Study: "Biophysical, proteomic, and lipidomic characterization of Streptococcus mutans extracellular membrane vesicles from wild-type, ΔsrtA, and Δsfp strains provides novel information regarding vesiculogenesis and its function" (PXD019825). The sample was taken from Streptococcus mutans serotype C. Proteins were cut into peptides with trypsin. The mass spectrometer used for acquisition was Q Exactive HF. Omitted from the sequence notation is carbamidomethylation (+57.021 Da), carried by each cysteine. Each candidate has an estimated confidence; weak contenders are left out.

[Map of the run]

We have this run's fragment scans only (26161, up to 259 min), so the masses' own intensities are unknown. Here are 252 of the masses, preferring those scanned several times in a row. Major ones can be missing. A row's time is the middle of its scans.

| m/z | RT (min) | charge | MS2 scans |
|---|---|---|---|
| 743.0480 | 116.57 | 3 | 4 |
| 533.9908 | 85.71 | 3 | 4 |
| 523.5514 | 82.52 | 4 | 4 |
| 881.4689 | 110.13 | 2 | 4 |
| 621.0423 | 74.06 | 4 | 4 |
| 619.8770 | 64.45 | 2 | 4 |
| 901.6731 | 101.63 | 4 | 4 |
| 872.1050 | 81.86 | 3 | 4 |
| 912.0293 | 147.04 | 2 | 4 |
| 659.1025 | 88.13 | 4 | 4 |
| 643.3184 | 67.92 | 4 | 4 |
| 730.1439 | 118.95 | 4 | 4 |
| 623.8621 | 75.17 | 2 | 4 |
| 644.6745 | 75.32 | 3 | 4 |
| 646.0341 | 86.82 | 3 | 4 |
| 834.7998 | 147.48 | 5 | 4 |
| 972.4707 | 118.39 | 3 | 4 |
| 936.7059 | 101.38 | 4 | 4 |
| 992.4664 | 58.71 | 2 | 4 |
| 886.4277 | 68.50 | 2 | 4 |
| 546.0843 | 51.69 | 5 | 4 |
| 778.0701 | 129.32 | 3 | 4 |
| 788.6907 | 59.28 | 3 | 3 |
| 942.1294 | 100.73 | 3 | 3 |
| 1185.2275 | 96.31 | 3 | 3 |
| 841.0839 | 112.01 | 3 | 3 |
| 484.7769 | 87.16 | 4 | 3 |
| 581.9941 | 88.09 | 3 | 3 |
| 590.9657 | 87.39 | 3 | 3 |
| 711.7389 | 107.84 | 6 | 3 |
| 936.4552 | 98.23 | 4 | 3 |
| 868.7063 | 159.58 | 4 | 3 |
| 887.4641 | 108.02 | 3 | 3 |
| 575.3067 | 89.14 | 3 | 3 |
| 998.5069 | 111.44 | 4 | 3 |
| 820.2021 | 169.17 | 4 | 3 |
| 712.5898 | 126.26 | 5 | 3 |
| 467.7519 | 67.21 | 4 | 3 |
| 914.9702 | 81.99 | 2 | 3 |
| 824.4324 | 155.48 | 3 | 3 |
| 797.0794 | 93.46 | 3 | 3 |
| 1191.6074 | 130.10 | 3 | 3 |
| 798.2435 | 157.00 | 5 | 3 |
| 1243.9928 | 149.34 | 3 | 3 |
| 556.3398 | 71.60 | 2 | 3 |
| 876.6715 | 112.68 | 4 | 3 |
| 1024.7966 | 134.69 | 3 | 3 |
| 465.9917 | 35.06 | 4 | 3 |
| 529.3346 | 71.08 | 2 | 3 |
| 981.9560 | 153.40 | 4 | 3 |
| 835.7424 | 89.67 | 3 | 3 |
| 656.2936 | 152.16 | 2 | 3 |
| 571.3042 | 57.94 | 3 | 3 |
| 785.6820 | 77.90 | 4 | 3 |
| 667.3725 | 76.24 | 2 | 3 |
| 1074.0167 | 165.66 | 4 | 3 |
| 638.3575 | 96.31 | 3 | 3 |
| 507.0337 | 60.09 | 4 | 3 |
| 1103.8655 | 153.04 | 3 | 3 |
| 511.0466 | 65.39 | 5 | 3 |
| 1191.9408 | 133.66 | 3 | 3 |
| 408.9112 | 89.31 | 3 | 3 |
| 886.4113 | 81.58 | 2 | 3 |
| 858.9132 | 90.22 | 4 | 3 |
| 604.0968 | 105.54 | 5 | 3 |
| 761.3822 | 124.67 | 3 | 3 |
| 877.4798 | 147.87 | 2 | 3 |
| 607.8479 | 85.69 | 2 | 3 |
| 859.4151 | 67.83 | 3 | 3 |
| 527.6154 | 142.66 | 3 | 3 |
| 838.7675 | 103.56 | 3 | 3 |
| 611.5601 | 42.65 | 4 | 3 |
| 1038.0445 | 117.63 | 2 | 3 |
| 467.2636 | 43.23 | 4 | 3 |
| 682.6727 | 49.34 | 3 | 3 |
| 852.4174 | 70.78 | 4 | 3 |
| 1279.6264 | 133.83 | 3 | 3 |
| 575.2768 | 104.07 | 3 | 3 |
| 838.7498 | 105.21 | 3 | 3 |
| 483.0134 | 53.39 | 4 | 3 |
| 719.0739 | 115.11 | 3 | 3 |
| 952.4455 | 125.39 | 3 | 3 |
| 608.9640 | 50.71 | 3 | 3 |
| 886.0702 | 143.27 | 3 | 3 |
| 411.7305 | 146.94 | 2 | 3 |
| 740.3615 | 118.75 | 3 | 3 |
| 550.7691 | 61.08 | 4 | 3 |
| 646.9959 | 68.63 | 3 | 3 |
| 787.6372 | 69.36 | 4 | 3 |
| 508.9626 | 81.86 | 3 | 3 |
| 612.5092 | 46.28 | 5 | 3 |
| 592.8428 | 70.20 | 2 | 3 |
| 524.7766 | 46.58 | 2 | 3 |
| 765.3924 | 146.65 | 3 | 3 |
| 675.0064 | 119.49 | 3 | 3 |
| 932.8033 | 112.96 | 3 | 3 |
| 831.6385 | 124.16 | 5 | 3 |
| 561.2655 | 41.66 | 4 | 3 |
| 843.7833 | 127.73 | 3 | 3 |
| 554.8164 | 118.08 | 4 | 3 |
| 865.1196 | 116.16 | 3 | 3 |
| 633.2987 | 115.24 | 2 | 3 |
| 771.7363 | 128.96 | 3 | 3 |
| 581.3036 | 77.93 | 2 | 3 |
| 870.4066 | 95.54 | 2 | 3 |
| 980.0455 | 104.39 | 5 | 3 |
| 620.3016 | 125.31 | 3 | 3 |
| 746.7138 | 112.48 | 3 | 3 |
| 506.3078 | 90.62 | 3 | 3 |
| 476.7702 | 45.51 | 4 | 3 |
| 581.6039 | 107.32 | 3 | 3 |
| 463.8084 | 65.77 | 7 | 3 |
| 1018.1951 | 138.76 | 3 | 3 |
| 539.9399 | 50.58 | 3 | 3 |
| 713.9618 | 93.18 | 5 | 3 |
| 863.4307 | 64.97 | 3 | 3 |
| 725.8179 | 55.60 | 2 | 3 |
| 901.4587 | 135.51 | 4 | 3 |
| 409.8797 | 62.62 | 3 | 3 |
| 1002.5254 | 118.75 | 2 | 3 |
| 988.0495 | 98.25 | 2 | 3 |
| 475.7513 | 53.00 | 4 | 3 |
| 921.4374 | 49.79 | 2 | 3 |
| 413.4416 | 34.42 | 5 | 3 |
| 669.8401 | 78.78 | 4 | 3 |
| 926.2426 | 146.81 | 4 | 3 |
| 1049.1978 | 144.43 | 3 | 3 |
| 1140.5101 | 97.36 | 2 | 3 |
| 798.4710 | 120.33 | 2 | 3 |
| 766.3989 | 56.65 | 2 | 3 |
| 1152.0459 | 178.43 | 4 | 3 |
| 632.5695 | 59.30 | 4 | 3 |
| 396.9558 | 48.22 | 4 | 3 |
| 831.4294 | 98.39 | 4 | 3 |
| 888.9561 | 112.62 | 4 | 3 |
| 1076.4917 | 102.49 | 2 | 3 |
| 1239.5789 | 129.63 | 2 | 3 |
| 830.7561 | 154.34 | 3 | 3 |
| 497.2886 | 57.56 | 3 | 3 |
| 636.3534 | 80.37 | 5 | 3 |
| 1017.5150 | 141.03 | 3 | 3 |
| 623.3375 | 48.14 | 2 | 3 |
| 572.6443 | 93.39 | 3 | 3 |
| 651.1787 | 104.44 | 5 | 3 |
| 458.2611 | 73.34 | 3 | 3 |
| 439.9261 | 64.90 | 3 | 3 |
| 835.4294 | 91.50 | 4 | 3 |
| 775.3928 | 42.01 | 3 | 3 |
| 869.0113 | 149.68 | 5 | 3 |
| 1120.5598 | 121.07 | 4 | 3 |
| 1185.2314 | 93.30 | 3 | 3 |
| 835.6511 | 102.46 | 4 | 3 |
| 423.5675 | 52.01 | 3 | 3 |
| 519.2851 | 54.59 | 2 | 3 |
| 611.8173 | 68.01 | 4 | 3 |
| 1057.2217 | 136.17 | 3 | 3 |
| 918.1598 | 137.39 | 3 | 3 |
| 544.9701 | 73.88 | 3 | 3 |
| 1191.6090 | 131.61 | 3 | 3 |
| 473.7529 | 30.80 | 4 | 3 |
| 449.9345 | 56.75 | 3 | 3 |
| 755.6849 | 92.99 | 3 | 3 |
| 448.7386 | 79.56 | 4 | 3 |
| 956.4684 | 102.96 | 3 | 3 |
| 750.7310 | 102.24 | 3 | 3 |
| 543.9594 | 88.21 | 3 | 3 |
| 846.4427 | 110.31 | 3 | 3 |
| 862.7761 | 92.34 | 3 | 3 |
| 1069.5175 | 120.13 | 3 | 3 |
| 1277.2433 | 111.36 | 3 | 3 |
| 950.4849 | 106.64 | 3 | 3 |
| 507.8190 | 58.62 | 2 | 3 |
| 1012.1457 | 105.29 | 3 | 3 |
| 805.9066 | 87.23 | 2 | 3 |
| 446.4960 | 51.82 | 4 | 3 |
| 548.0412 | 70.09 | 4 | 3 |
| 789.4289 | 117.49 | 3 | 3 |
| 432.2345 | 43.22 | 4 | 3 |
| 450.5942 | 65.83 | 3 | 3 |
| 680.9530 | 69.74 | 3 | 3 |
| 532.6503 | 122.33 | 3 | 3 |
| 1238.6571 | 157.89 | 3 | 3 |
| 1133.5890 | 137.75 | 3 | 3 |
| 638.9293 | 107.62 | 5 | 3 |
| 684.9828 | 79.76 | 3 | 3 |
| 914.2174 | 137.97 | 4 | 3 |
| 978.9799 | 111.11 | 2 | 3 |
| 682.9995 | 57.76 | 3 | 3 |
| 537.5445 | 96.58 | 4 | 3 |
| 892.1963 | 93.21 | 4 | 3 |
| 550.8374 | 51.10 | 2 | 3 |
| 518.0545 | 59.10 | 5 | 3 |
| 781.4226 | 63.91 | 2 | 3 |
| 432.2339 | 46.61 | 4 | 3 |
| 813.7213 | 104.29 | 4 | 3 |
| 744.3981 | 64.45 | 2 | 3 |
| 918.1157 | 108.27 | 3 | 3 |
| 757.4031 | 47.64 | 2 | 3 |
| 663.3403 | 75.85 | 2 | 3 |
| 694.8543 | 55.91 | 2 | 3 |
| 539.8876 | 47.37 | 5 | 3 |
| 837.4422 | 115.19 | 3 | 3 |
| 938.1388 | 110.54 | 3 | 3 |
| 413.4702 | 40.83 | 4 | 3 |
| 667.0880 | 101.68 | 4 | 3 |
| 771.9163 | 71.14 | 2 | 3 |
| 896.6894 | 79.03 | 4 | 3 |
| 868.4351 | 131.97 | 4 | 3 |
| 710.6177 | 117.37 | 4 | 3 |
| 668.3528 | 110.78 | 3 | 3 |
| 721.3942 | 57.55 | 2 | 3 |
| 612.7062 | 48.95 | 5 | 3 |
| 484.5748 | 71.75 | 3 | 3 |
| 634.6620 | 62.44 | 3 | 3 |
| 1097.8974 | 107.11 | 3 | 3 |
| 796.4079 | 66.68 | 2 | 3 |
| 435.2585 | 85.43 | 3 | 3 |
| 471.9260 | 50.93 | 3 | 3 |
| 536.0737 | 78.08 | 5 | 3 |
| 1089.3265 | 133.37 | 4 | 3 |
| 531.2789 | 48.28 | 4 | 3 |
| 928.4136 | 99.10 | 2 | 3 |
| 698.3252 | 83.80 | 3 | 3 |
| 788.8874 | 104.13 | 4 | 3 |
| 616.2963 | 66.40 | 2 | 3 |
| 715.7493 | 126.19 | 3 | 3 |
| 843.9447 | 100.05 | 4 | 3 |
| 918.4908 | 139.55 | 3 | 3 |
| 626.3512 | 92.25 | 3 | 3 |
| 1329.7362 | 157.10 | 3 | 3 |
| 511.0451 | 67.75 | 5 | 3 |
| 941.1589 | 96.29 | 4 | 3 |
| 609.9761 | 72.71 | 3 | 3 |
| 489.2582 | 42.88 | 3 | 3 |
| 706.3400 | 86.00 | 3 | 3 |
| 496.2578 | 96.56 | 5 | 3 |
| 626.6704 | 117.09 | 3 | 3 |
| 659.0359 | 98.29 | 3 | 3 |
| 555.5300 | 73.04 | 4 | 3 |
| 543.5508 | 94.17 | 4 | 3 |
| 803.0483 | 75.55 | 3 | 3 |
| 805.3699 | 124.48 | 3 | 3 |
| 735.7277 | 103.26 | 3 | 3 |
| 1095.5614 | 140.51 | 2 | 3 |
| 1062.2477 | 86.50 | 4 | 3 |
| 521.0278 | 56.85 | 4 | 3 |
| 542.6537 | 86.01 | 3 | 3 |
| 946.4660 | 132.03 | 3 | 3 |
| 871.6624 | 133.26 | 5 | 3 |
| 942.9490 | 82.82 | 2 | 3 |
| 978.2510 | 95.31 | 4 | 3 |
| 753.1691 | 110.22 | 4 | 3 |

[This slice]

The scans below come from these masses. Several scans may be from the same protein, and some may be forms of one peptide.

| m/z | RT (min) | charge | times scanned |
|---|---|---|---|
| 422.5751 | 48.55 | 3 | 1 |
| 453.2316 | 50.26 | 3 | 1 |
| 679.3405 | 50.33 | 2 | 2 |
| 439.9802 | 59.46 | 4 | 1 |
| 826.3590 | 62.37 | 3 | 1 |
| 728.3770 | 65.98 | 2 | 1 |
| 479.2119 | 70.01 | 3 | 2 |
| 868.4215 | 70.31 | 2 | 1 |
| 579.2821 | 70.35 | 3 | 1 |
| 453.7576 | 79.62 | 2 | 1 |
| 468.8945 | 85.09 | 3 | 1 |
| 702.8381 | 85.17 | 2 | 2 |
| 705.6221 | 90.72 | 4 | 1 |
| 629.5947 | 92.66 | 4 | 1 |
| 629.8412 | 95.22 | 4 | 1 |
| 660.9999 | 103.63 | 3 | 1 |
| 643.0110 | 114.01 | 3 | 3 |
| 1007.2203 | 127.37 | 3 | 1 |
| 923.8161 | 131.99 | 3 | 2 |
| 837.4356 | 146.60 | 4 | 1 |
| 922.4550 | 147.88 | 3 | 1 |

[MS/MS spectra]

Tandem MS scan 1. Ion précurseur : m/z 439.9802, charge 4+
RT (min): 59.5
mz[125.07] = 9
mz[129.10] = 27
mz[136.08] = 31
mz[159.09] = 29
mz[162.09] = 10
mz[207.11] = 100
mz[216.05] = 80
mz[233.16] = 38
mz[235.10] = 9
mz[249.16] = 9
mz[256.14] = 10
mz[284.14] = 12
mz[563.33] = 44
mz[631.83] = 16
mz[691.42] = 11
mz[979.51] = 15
Peak identities: 129.10 = y1-H2O+ | 136.08 = imm(Y) | 159.09 = imm(W) | 207.11 = a2+ | 235.10 = b2+ | 256.14 = internal-PW-CO | 284.14 = internal-PW | 563.33 = y4+ | 631.83 = y9++ | 691.42 = y5+ | 979.51 = y7+
Suggested sequence: SFFIPWCQKPYRK
Posterior probability: 90%

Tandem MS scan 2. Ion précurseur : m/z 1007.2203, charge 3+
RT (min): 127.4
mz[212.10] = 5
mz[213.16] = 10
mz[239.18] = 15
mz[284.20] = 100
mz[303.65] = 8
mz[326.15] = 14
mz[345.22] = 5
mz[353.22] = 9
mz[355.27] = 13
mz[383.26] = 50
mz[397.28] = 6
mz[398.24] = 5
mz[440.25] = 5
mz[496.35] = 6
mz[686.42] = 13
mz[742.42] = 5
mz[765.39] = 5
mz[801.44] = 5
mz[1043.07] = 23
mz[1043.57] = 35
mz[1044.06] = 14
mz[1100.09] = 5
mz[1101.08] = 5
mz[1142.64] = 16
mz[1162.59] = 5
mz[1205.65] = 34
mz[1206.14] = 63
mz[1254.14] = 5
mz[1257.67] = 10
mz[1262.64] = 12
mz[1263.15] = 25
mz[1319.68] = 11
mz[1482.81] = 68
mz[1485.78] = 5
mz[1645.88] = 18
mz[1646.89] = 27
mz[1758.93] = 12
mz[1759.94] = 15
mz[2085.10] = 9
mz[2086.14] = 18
Peak identities: 212.10 = internal-NP | 213.16 = internal-LV | 284.20 = b3+ | 326.15 = internal-NPN | 345.22 = y3+ | 355.27 = a4+ | 383.26 = b4+ | 440.25 = internal-PKDV | 496.35 = b5+ | 686.42 = y6+ | 801.44 = y7+ | 1043.07 = y19++ | 1043.57 = y9+ | 1100.09 = y20++ | 1101.08 = b21-H2O++ | 1142.64 = y10+ | 1205.65 = y22++ | 1254.14 = y23-NH3++ | 1257.67 = y11+ | 1262.64 = y23++ | 1263.15 = y23++ 13C | 1482.81 = y13+ | 1645.88 = y14+ | 1646.89 = y14+ 13C | 1758.93 = y15+ | 1759.94 = y15+ 13C | 2085.10 = y19+
Suggested sequence: ALVVINPNNPTGALYPKDVLEDIVEVAR
Posterior probability: 99%

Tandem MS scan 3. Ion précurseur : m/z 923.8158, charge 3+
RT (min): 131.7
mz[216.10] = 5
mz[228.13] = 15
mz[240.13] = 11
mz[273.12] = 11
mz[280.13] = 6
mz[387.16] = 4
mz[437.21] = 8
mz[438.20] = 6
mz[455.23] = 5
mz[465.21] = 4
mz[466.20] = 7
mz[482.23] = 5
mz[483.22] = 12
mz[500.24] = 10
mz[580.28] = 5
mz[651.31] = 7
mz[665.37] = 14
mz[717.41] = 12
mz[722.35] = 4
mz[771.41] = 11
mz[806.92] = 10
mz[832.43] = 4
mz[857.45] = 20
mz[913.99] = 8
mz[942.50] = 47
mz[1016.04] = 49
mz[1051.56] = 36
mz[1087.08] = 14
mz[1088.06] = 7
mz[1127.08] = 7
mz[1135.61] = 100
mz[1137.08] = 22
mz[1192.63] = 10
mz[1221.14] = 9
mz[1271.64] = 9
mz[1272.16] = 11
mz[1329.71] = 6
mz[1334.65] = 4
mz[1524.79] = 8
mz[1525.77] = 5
Peak identities: 216.10 = internal-NT | 228.13 = b2+ | 240.13 = internal-PAA | 273.12 = internal-NTG | 387.16 = internal-NTGN | 482.23 = b5-H2O+ | 483.22 = b5-NH3+ | 500.24 = b5+ | 580.28 = b6-NH3+ | 651.31 = b7-NH3+ | 665.37 = y11++ | 717.41 = y6+ | 722.35 = b8-NH3+ | 771.41 = y13++ | 806.92 = y14++ | 832.43 = y7+ | 857.45 = y15++ | 913.99 = y16++ | 942.50 = y17++ | 1016.04 = y18++ | 1051.56 = y19++ | 1087.08 = y20++ | 1127.08 = y21-NH3++ | 1135.61 = y21++ | 1192.63 = y22++ | 1221.14 = y23++ | 1271.64 = y24++ | 1524.79 = y13-NH3+
Suggested sequence: LNTGNPAAFGLTAPDEVIRDLIMNAR
Posterior probability: 99%

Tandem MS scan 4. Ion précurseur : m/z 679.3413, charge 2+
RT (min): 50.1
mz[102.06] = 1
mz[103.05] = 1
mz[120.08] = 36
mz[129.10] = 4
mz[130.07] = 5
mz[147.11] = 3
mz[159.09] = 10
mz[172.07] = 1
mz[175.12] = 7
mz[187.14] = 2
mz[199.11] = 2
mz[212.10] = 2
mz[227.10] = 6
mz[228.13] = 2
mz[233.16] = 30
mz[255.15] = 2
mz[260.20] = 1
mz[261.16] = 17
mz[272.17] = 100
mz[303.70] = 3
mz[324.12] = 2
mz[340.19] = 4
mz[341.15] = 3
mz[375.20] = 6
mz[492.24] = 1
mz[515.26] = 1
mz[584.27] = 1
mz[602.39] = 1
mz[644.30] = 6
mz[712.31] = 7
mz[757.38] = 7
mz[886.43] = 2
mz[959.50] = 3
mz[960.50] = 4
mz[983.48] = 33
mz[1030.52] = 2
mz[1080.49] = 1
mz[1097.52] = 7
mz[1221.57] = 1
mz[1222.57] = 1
Peak identities: 102.06 = imm(E) | 120.08 = imm(F) | 175.12 = y1+ | 199.11 = internal-PE-CO | 212.10 = internal-NP | 227.10 = internal-PE | 228.13 = internal-LN | 233.16 = a2+ | 255.15 = y2-NH3+ | 261.16 = b2+ | 272.17 = y2+ | 340.19 = internal-PEI | 341.15 = internal-NPE | 375.20 = b3+ | 492.24 = y8++ | 515.26 = y4+ | 584.27 = b5-NH3+ | 644.30 = y5+ | 712.31 = internal-PEIEQD | 757.38 = y6+ | 886.43 = y7+ | 983.48 = y8+ | 1080.49 = y9-NH3+ | 1097.52 = y9+
Suggested sequence: FLNPEIEQDPR
Posterior probability: 99%

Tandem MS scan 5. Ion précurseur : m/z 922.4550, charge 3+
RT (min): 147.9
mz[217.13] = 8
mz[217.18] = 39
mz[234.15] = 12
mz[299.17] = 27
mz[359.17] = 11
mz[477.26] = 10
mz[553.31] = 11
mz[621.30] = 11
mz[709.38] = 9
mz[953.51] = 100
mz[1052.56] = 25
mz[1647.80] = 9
Peak identities: 234.15 = y2+ | 299.17 = b3+ | 359.17 = internal-PFN | 477.26 = y8++ | 709.38 = y6+ | 953.51 = y8+ | 1052.56 = y9+
Suggested sequence: GIQWLSYGSMPFNTMVPFFTQVSK
Posterior probability: 60%
Next best: other, probability 40%

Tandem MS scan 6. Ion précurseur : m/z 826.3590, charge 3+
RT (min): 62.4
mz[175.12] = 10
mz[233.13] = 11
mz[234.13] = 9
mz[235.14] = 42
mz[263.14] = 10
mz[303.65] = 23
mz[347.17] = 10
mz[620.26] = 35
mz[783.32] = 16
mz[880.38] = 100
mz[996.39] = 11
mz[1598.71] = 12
Peak identities: 175.12 = y1+ | 235.14 = a2+ | 263.14 = b2+ | 347.17 = y3+ | 620.26 = y6+ | 783.32 = y7+ | 880.38 = y8+
Suggested sequence: YVLSNHYQDTNFDPYGSEGDR
Posterior probability: 90%

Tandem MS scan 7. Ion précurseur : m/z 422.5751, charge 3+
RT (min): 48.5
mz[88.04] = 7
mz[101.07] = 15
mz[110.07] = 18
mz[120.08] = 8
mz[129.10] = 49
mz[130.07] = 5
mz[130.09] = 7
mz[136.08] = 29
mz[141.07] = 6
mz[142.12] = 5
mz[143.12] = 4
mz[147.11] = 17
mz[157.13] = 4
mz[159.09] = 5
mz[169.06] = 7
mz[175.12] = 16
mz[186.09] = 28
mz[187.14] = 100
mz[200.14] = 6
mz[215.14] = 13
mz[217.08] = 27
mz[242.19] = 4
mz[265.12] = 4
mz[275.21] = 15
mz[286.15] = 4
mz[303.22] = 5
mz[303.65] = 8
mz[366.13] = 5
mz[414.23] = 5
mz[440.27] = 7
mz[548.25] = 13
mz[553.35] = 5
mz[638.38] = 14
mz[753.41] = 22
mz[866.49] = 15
Peak identities: 88.04 = imm(D) | 129.10 = y1-H2O+ | 130.09 = y1-NH3+ | 136.08 = imm(Y) | 147.11 = y1+ | 186.09 = internal-AN | 187.14 = a2+ | 215.14 = b2+ | 242.19 = internal-IK | 275.21 = y2+ | 366.13 = internal-DSY | 638.38 = y5+ | 753.41 = y6+ | 866.49 = y7+
Suggested sequence: TLANLDSYIKK
Posterior probability: 99%

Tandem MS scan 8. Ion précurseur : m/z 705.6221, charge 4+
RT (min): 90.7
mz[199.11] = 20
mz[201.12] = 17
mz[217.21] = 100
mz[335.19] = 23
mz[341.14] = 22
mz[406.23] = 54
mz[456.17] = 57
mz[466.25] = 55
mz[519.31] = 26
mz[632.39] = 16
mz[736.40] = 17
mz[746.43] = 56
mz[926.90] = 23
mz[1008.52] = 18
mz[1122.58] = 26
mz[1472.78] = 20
Peak identities: 335.19 = y3+ | 341.14 = internal-QPD | 406.23 = y4+ | 456.17 = internal-PEND | 519.31 = y5+ | 632.39 = y6+ | 736.40 = b13++ | 746.43 = y7+ | 1008.52 = y9+ | 1122.58 = y10+
Suggested sequence: KIVEGKQPDVFMVPENDFNLLASTK
Posterior probability: 90%

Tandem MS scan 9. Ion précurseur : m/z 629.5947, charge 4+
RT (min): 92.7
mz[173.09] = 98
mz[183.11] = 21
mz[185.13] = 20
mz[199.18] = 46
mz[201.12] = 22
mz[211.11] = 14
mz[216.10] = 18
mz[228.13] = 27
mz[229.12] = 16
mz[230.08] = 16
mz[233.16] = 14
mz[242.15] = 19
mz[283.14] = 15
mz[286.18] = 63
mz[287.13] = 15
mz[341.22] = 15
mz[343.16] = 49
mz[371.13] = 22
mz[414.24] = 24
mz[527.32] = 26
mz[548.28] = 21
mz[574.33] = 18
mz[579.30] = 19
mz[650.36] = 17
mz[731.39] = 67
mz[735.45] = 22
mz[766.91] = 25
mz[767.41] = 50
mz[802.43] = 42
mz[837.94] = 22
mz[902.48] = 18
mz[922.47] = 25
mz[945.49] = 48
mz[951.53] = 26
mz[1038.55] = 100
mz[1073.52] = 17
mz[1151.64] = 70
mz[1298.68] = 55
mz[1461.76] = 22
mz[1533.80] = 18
Peak identities: 173.09 = b2+ | 183.11 = internal-LS-H2O | 185.13 = internal-AI | 201.12 = internal-LS | 216.10 = internal-SGA | 228.13 = internal-GAV | 242.15 = internal-IGA | 286.18 = b3+ | 287.13 = internal-SGAA | 341.22 = internal-IGAV | 527.32 = b6+ | 731.39 = y12++ | 735.45 = y6+ | 766.91 = y13++ | 802.43 = y14++ | 837.94 = y15++ | 945.49 = y18++ | 951.53 = y8+ | 1038.55 = y9+ | 1151.64 = y10+ | 1461.76 = y12+
Suggested sequence: TAIIGAVSGAAAAYFLSTDKGKQFK
Posterior probability: 99%

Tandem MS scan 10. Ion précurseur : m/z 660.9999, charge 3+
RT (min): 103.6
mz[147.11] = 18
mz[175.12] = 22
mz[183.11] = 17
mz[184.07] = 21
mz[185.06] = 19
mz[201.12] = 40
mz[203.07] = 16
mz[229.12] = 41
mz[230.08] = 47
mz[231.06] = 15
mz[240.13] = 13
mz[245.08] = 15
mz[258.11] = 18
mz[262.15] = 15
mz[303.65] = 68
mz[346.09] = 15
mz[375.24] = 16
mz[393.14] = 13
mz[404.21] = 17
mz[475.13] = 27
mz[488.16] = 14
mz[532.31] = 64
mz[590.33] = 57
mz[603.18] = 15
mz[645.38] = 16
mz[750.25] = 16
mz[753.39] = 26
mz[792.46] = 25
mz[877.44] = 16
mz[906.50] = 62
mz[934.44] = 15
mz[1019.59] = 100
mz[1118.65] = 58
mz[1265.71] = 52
Peak identities: 147.11 = y1+ | 201.12 = a2+ | 203.07 = internal-DD-CO | 229.12 = b2+ | 231.06 = internal-DD | 245.08 = internal-DE | 258.11 = internal-EQ | 346.09 = internal-DDD | 404.21 = y3+ | 475.13 = internal-DDDE | 488.16 = internal-DDEQ | 532.31 = y4+ | 645.38 = y5+ | 753.39 = y12-NH3++ | 792.46 = y6+ | 906.50 = y7+ | 934.44 = y15++ | 1019.59 = y8+ | 1118.65 = y9+ | 1265.71 = y10+
Suggested sequence: IDDDEQFVLNFLKQEK
Posterior probability: 99%

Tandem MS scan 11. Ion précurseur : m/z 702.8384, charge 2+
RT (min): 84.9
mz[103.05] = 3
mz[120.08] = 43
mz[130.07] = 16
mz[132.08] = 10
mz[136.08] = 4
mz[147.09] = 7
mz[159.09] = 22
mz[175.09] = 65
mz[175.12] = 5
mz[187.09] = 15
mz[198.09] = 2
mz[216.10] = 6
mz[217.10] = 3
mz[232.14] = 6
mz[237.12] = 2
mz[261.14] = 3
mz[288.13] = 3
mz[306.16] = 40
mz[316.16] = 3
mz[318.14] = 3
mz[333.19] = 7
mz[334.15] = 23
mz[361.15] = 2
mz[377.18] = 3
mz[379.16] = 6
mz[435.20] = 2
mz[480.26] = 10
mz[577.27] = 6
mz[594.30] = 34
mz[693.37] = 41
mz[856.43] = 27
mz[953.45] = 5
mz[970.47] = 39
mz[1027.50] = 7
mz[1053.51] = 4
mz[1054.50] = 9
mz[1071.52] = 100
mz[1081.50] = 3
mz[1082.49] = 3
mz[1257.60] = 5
Peak identities: 120.08 = imm(F) | 136.08 = imm(Y) | 159.09 = imm(W) | 175.12 = y1+ | 198.09 = internal-TN-H2O | 216.10 = internal-TN | 232.14 = y2+ | 288.13 = internal-WT | 306.16 = a2+ | 316.16 = y3-NH3+ | 333.19 = y3+ | 334.15 = b2+ | 377.18 = internal-NYV | 379.16 = internal-TNY | 435.20 = b3+ | 480.26 = y4+ | 577.27 = y5-NH3+ | 594.30 = y5+ | 693.37 = y6+ | 856.43 = y7+ | 953.45 = y8-NH3+ | 970.47 = y8+ | 1053.51 = y9-H2O+ | 1071.52 = y9+ | 1257.60 = y10+
Suggested sequence: FWTNYVNFTGR
Posterior probability: 99%

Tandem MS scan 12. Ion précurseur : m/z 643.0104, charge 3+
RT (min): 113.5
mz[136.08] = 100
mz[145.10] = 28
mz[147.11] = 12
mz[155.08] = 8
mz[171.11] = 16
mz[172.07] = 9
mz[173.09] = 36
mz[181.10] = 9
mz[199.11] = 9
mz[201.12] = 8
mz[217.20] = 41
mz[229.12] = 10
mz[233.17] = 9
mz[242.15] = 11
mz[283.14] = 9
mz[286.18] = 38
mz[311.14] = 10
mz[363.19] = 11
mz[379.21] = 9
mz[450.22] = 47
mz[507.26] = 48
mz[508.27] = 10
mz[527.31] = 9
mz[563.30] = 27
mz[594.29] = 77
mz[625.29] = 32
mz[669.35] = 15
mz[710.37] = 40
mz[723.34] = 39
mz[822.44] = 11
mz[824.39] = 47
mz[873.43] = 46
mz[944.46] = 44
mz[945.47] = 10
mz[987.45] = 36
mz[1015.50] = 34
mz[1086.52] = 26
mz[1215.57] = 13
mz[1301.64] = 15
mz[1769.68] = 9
Relative to scan 9, the neutral mass is about 588.34 Da lighter. Shared peaks include scan 9's b2+, b3+ and b6+. Moved by the same mass: that scan's y6+ to 147.11 (y1+ here), y8+ to 363.19 (y3+ here), y9+ to 450.22 (y4+ here), y10+ to 563.30 (y5+ here), y12+ to 873.43 (y7+ here).
Peak identities: 136.08 = imm(Y) | 145.10 = a2+ | 147.11 = y1+ | 155.08 = b2-H2O+ | 171.11 = internal-IG | 173.09 = b2+ | 201.12 = internal-LS | 242.15 = internal-IGA | 283.14 = internal-YF-CO | 286.18 = b3+ | 311.14 = internal-YF | 363.19 = y3+ | 450.22 = y4+ | 527.31 = b6+ | 563.30 = y5+ | 710.37 = y6+ | 873.43 = y7+ | 944.46 = y8+ | 1015.50 = y9+ | 1301.64 = y13+
Suggested sequence: TAIIGAVSGAAAAYFLSTDK
Posterior probability: 99%
Looks chimeric with: GNPTLEVEVYTESGAFGR, 3+, precursor 642.64. Ions: 172.07 = b2+ | 507.26 = y5+ | 723.34 = y7+ | 824.39 = y8+ | 987.45 = y9+ | 1086.52 = y10+

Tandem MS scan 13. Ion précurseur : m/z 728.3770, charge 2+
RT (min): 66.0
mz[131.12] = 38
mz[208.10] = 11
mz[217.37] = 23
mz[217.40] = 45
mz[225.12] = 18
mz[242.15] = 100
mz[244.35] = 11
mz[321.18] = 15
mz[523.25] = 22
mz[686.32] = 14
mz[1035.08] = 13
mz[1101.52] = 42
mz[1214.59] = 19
Peak identities: 225.12 = b2-NH3+ | 242.15 = b2+ | 321.18 = y3+ | 523.25 = y5+ | 686.32 = y6+ | 1101.52 = y10+
Suggested sequence: IQINTSLYAMSSK
Posterior probability: 90%

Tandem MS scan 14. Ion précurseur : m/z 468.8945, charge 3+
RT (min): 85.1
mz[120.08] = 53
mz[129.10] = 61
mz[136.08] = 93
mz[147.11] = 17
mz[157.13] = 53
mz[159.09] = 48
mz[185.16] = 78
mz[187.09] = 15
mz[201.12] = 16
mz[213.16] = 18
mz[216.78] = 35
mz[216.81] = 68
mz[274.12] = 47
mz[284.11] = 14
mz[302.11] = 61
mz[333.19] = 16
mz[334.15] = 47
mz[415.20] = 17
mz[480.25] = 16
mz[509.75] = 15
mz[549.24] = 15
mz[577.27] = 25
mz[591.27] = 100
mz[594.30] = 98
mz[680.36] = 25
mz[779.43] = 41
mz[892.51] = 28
The same neutral mass as scan 11, at another charge and at about the same time. The peaks in common include that scan's b2+, y3+, y4+ and y5+.
Peak identities: 120.08 = imm(F) | 136.08 = imm(Y) | 159.09 = imm(W) | 333.19 = y3+ | 334.15 = b2+ | 480.25 = y4+ | 577.27 = y5-NH3+ | 594.30 = y5+
Suggested sequence: FWTNYVNFTGR
Posterior probability: 99%

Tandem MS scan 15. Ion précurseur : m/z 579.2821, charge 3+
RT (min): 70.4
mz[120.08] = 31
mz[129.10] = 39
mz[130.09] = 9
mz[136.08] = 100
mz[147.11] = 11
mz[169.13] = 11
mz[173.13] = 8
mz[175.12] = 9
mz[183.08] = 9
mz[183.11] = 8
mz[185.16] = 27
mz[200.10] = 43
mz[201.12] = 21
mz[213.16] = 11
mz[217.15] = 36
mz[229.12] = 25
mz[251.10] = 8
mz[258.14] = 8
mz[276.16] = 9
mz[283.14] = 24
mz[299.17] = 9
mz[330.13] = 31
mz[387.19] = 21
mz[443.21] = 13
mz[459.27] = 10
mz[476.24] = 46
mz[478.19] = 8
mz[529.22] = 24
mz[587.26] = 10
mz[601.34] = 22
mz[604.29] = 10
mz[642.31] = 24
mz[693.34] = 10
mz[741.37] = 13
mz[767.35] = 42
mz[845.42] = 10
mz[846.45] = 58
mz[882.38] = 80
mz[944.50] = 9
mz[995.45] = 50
Peak identities: 129.10 = y1-H2O+ | 130.09 = y1-NH3+ | 136.08 = imm(Y) | 147.11 = y1+ | 183.08 = b2-NH3+ | 185.16 = internal-IV-CO | 200.10 = b2+ | 201.12 = internal-DI-CO | 213.16 = internal-IV | 229.12 = internal-DI | 258.14 = y2-H2O+ | 276.16 = y2+ | 299.17 = b3+ | 330.13 = internal-VDD | 387.19 = y3-H2O+ | 443.21 = internal-VDDI | 476.24 = y4+ | 478.19 = internal-DYQA | 529.22 = b5+ | 587.26 = y5-NH3+ | 604.29 = y5+ | 642.31 = b6+ | 741.37 = b7+ | 767.35 = y6+ | 882.38 = y7+ | 995.45 = y8+
Suggested sequence: AQVDDIVIDYQAEEK
Posterior probability: 99%

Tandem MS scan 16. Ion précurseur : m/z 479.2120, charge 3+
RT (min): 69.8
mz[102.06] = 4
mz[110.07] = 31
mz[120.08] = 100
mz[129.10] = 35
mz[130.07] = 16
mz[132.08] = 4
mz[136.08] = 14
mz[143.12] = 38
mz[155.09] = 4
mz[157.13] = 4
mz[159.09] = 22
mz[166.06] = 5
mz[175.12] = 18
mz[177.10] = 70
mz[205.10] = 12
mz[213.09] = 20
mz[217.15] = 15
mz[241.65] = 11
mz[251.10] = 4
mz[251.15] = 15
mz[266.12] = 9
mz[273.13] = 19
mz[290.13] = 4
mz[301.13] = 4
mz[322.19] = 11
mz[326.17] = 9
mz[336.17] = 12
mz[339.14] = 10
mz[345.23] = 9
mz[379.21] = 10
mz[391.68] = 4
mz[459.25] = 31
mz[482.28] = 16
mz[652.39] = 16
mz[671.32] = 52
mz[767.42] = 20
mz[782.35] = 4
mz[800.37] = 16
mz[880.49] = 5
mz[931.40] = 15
Peak identities: 102.06 = imm(E) | 110.07 = imm(H) | 120.08 = imm(F) | 159.09 = imm(W) | 175.12 = y1+ | 177.10 = a2+ | 205.10 = b2+ | 213.09 = internal-PD | 301.13 = b3-H2O+ | 322.19 = y2+ | 336.17 = y5++ | 391.68 = y6-H2O++ | 459.25 = y3+ | 671.32 = y5+ | 782.35 = y6-H2O+ | 800.37 = y6+ | 931.40 = y7+
Suggested sequence: GFNWMEPDHFR
Posterior probability: 99%

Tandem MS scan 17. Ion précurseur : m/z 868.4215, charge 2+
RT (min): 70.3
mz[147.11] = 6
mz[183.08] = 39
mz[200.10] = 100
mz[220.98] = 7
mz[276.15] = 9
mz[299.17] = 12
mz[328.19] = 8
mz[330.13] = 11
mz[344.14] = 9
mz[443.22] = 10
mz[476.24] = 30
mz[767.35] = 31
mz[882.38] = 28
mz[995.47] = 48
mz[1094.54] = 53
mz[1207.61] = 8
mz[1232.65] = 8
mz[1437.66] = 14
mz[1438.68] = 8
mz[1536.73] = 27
Same neutral mass as scan 15, at another charge and at about the same time. Shared peaks include scan 15's b2+, b3+, y1+, y2+, y4+, y6+, y7+ and y8+.
Peak identities: 147.11 = y1+ | 183.08 = b2-NH3+ | 200.10 = b2+ | 276.15 = y2+ | 299.17 = b3+ | 328.19 = internal-DIV | 330.13 = internal-VDD | 344.14 = internal-DDI | 476.24 = y4+ | 767.35 = y6+ | 882.38 = y7+ | 995.47 = y8+ | 1094.54 = y9+ | 1207.61 = y10+ | 1437.66 = y12+ | 1536.73 = y13+
Suggested sequence: AQVDDIVIDYQAEEK
Posterior probability: 99%

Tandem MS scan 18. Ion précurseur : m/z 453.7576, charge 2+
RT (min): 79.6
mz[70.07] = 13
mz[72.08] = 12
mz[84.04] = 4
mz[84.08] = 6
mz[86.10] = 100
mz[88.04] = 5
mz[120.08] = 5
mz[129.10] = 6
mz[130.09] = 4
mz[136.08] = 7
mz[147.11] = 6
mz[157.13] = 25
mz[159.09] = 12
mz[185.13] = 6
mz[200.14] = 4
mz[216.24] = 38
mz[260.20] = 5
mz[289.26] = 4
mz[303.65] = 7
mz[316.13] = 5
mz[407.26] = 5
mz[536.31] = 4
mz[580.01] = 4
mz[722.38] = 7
Peak identities: 84.04 = imm(E-H2O) | 84.08 = imm(K-NH3) | 86.10 = imm(L/I) | 120.08 = imm(F) | 129.10 = y1-H2O+ | 130.09 = y1-NH3+ | 147.11 = y1+ | 157.13 = a2+ | 159.09 = imm(W) | 185.13 = b2+ | 260.20 = y2+ | 407.26 = y3+ | 536.31 = y4+ | 722.38 = y5+
Suggested sequence: LAWEFLK
Posterior probability: 99%

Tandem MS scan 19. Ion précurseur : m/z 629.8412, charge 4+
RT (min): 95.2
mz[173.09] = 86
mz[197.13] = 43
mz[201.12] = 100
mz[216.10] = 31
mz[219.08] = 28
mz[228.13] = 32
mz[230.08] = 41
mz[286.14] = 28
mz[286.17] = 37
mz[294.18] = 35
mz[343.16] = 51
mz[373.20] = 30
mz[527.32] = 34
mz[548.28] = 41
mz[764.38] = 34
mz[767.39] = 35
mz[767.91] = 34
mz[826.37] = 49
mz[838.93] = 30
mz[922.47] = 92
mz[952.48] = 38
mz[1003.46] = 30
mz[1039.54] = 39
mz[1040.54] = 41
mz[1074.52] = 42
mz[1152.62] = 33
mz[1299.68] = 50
Relative to scan 9, the neutral mass is about 0.99 Da heavier. Shared peaks include scan 9's b2+, b3+ and b6+. Moved by the same mass, divided by the ion's charge: that scan's y9+ to 1039.54, y10+ to 1152.62, y13++ to 767.39.
Peak identities: 173.09 = b2+ | 216.10 = internal-SGA | 228.13 = internal-GAV | 286.17 = b3+ | 294.18 = y2+ | 527.32 = b6+ | 767.39 = y13++ | 1039.54 = y9+ | 1040.54 = y9+ 13C | 1152.62 = y10+ | 1299.68 = y11+
Suggested sequence: TAIIGAVSGAAAAYFLSTDKGKQ[+0.9840]FK
Posterior probability: 80%
Next best: other, probability 20%

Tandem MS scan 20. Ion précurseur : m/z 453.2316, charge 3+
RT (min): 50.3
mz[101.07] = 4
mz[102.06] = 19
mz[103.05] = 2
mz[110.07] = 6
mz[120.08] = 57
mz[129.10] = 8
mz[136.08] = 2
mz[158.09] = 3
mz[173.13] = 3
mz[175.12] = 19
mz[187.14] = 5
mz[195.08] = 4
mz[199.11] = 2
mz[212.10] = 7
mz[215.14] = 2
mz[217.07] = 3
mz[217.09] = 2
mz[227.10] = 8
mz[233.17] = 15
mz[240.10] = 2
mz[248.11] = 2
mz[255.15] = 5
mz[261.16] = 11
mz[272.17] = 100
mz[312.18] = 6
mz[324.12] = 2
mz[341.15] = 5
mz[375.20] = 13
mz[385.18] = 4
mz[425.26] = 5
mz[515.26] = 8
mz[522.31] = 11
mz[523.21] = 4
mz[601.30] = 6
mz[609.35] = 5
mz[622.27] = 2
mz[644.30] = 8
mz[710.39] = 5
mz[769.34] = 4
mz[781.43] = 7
The same neutral mass as scan 4, at another charge and at about the same time. Shared peaks include scan 4's b2+, b3+, y1+, y2+, y4+ and y5+.
Peak identities: 101.07 = imm(Q) | 102.06 = imm(E) | 120.08 = imm(F) | 158.09 = y1-NH3+ | 175.12 = y1+ | 199.11 = internal-PE-CO | 212.10 = internal-NP | 227.10 = internal-PE | 233.17 = a2+ | 255.15 = y2-NH3+ | 261.16 = b2+ | 272.17 = y2+ | 341.15 = internal-NPE | 375.20 = b3+ | 515.26 = y4+ | 601.30 = b5+ | 644.30 = y5+
Suggested sequence: FLNPEIEQDPR
Posterior probability: 99%

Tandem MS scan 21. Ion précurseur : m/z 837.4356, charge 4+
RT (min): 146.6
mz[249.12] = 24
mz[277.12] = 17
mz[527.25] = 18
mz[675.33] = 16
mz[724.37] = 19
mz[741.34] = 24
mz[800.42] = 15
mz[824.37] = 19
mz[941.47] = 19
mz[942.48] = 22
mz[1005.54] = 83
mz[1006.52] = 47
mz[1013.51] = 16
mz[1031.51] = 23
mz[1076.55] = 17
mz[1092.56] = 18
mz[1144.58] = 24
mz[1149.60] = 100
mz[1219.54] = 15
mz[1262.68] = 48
Peak identities: no assignments
Suggested sequence: unknown

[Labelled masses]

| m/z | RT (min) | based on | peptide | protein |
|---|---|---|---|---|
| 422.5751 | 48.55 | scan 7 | TLANLDSYIKK | Extracellular solute-binding protein (A0AAX1K1Z1) |
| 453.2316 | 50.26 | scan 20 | FLNPEIEQDPR | Dipeptidase (Q8DTN0) |
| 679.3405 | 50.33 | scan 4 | FLNPEIEQDPR | Dipeptidase (Q8DTN0) |
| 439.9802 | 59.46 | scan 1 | SFFIPWCQKPYRK | Dipeptidase (Q8DTN0) |
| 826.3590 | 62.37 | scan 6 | YVLSNHYQDTNFDPYGSEGDR | Dipeptidase (Q8DTN0) |
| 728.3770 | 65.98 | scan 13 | IQINTSLYAMSSK | Extracellular solute-binding protein (A0AAX1K1Z1) |
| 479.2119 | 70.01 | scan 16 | GFNWMEPDHFR | alanine transaminase (A0AAX1K5F5) |
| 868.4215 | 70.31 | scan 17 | AQVDDIVIDYQAEEK | YtxH domain-containing protein (A0AAX1K5R0) |
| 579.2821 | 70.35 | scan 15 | AQVDDIVIDYQAEEK | YtxH domain-containing protein (A0AAX1K5R0) |
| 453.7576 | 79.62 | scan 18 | LAWEFLK | Extracellular solute-binding protein (A0AAX1K1Z1) |
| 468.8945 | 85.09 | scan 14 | FWTNYVNFTGR | DUF805 domain-containing protein (A0AAX1K090) |
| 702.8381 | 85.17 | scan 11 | FWTNYVNFTGR | DUF805 domain-containing protein (A0AAX1K090) |
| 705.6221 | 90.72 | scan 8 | KIVEGKQPDVFMVPENDFNLLASTK | Extracellular solute-binding protein (A0AAX1K1Z1) |
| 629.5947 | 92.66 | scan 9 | TAIIGAVSGAAAAYFLSTDKGKQFK | YtxH domain-containing protein (A0AAX1K5R0) |
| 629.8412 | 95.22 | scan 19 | TAIIGAVSGAAAAYFLSTDKGKQ[+0.9840]FK (uncertain) | YtxH domain-containing protein (A0AAX1K5R0), if the peptide is right |
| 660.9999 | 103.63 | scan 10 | IDDDEQFVLNFLKQEK | alanine transaminase (A0AAX1K5F5) |
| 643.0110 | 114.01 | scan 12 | TAIIGAVSGAAAAYFLSTDK | YtxH domain-containing protein (A0AAX1K5R0) |
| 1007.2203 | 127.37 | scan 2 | ALVVINPNNPTGALYPKDVLEDIVEVAR | alanine transaminase (A0AAX1K5F5) |
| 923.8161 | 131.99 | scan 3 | LNTGNPAAFGLTAPDEVIRDLIMNAR | alanine transaminase (A0AAX1K5F5) |
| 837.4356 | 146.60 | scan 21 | unknown | - |
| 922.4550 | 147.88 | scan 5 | GIQWLSYGSMPFNTMVPFFTQVSK (uncertain) | Dipeptidase (Q8DTN0), if the peptide is right |

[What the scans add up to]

- Scans 1, 4, 6 and 20: 3 peptides of Dipeptidase (SMU_1303c, Q8DTN0). These scans cover residues 253-276 and 284-304 of its 466 residues. Scan 5 may belong here too.
- Scans 2, 3, 10 and 16: 4 peptides of alanine transaminase (IGS65_009315, A0AAX1K5F5). These scans cover residues 38-63, 171-198, 345-360 and 368-378 of its 404 residues.
- Scans 7, 8, 13 and 18: 4 peptides of Extracellular solute-binding protein (IGS65_008825, A0AAX1K1Z1). These scans cover residues 92-127, 309-321 and 327-333 of its 435 residues.
- Scans 9, 12, 15 and 17: 3 peptides of YtxH domain-containing protein (IGS65_004275, A0AAX1K5R0). These scans cover residues 7-31 and 133-147 of its 151 residues. Scan 19 may belong here too.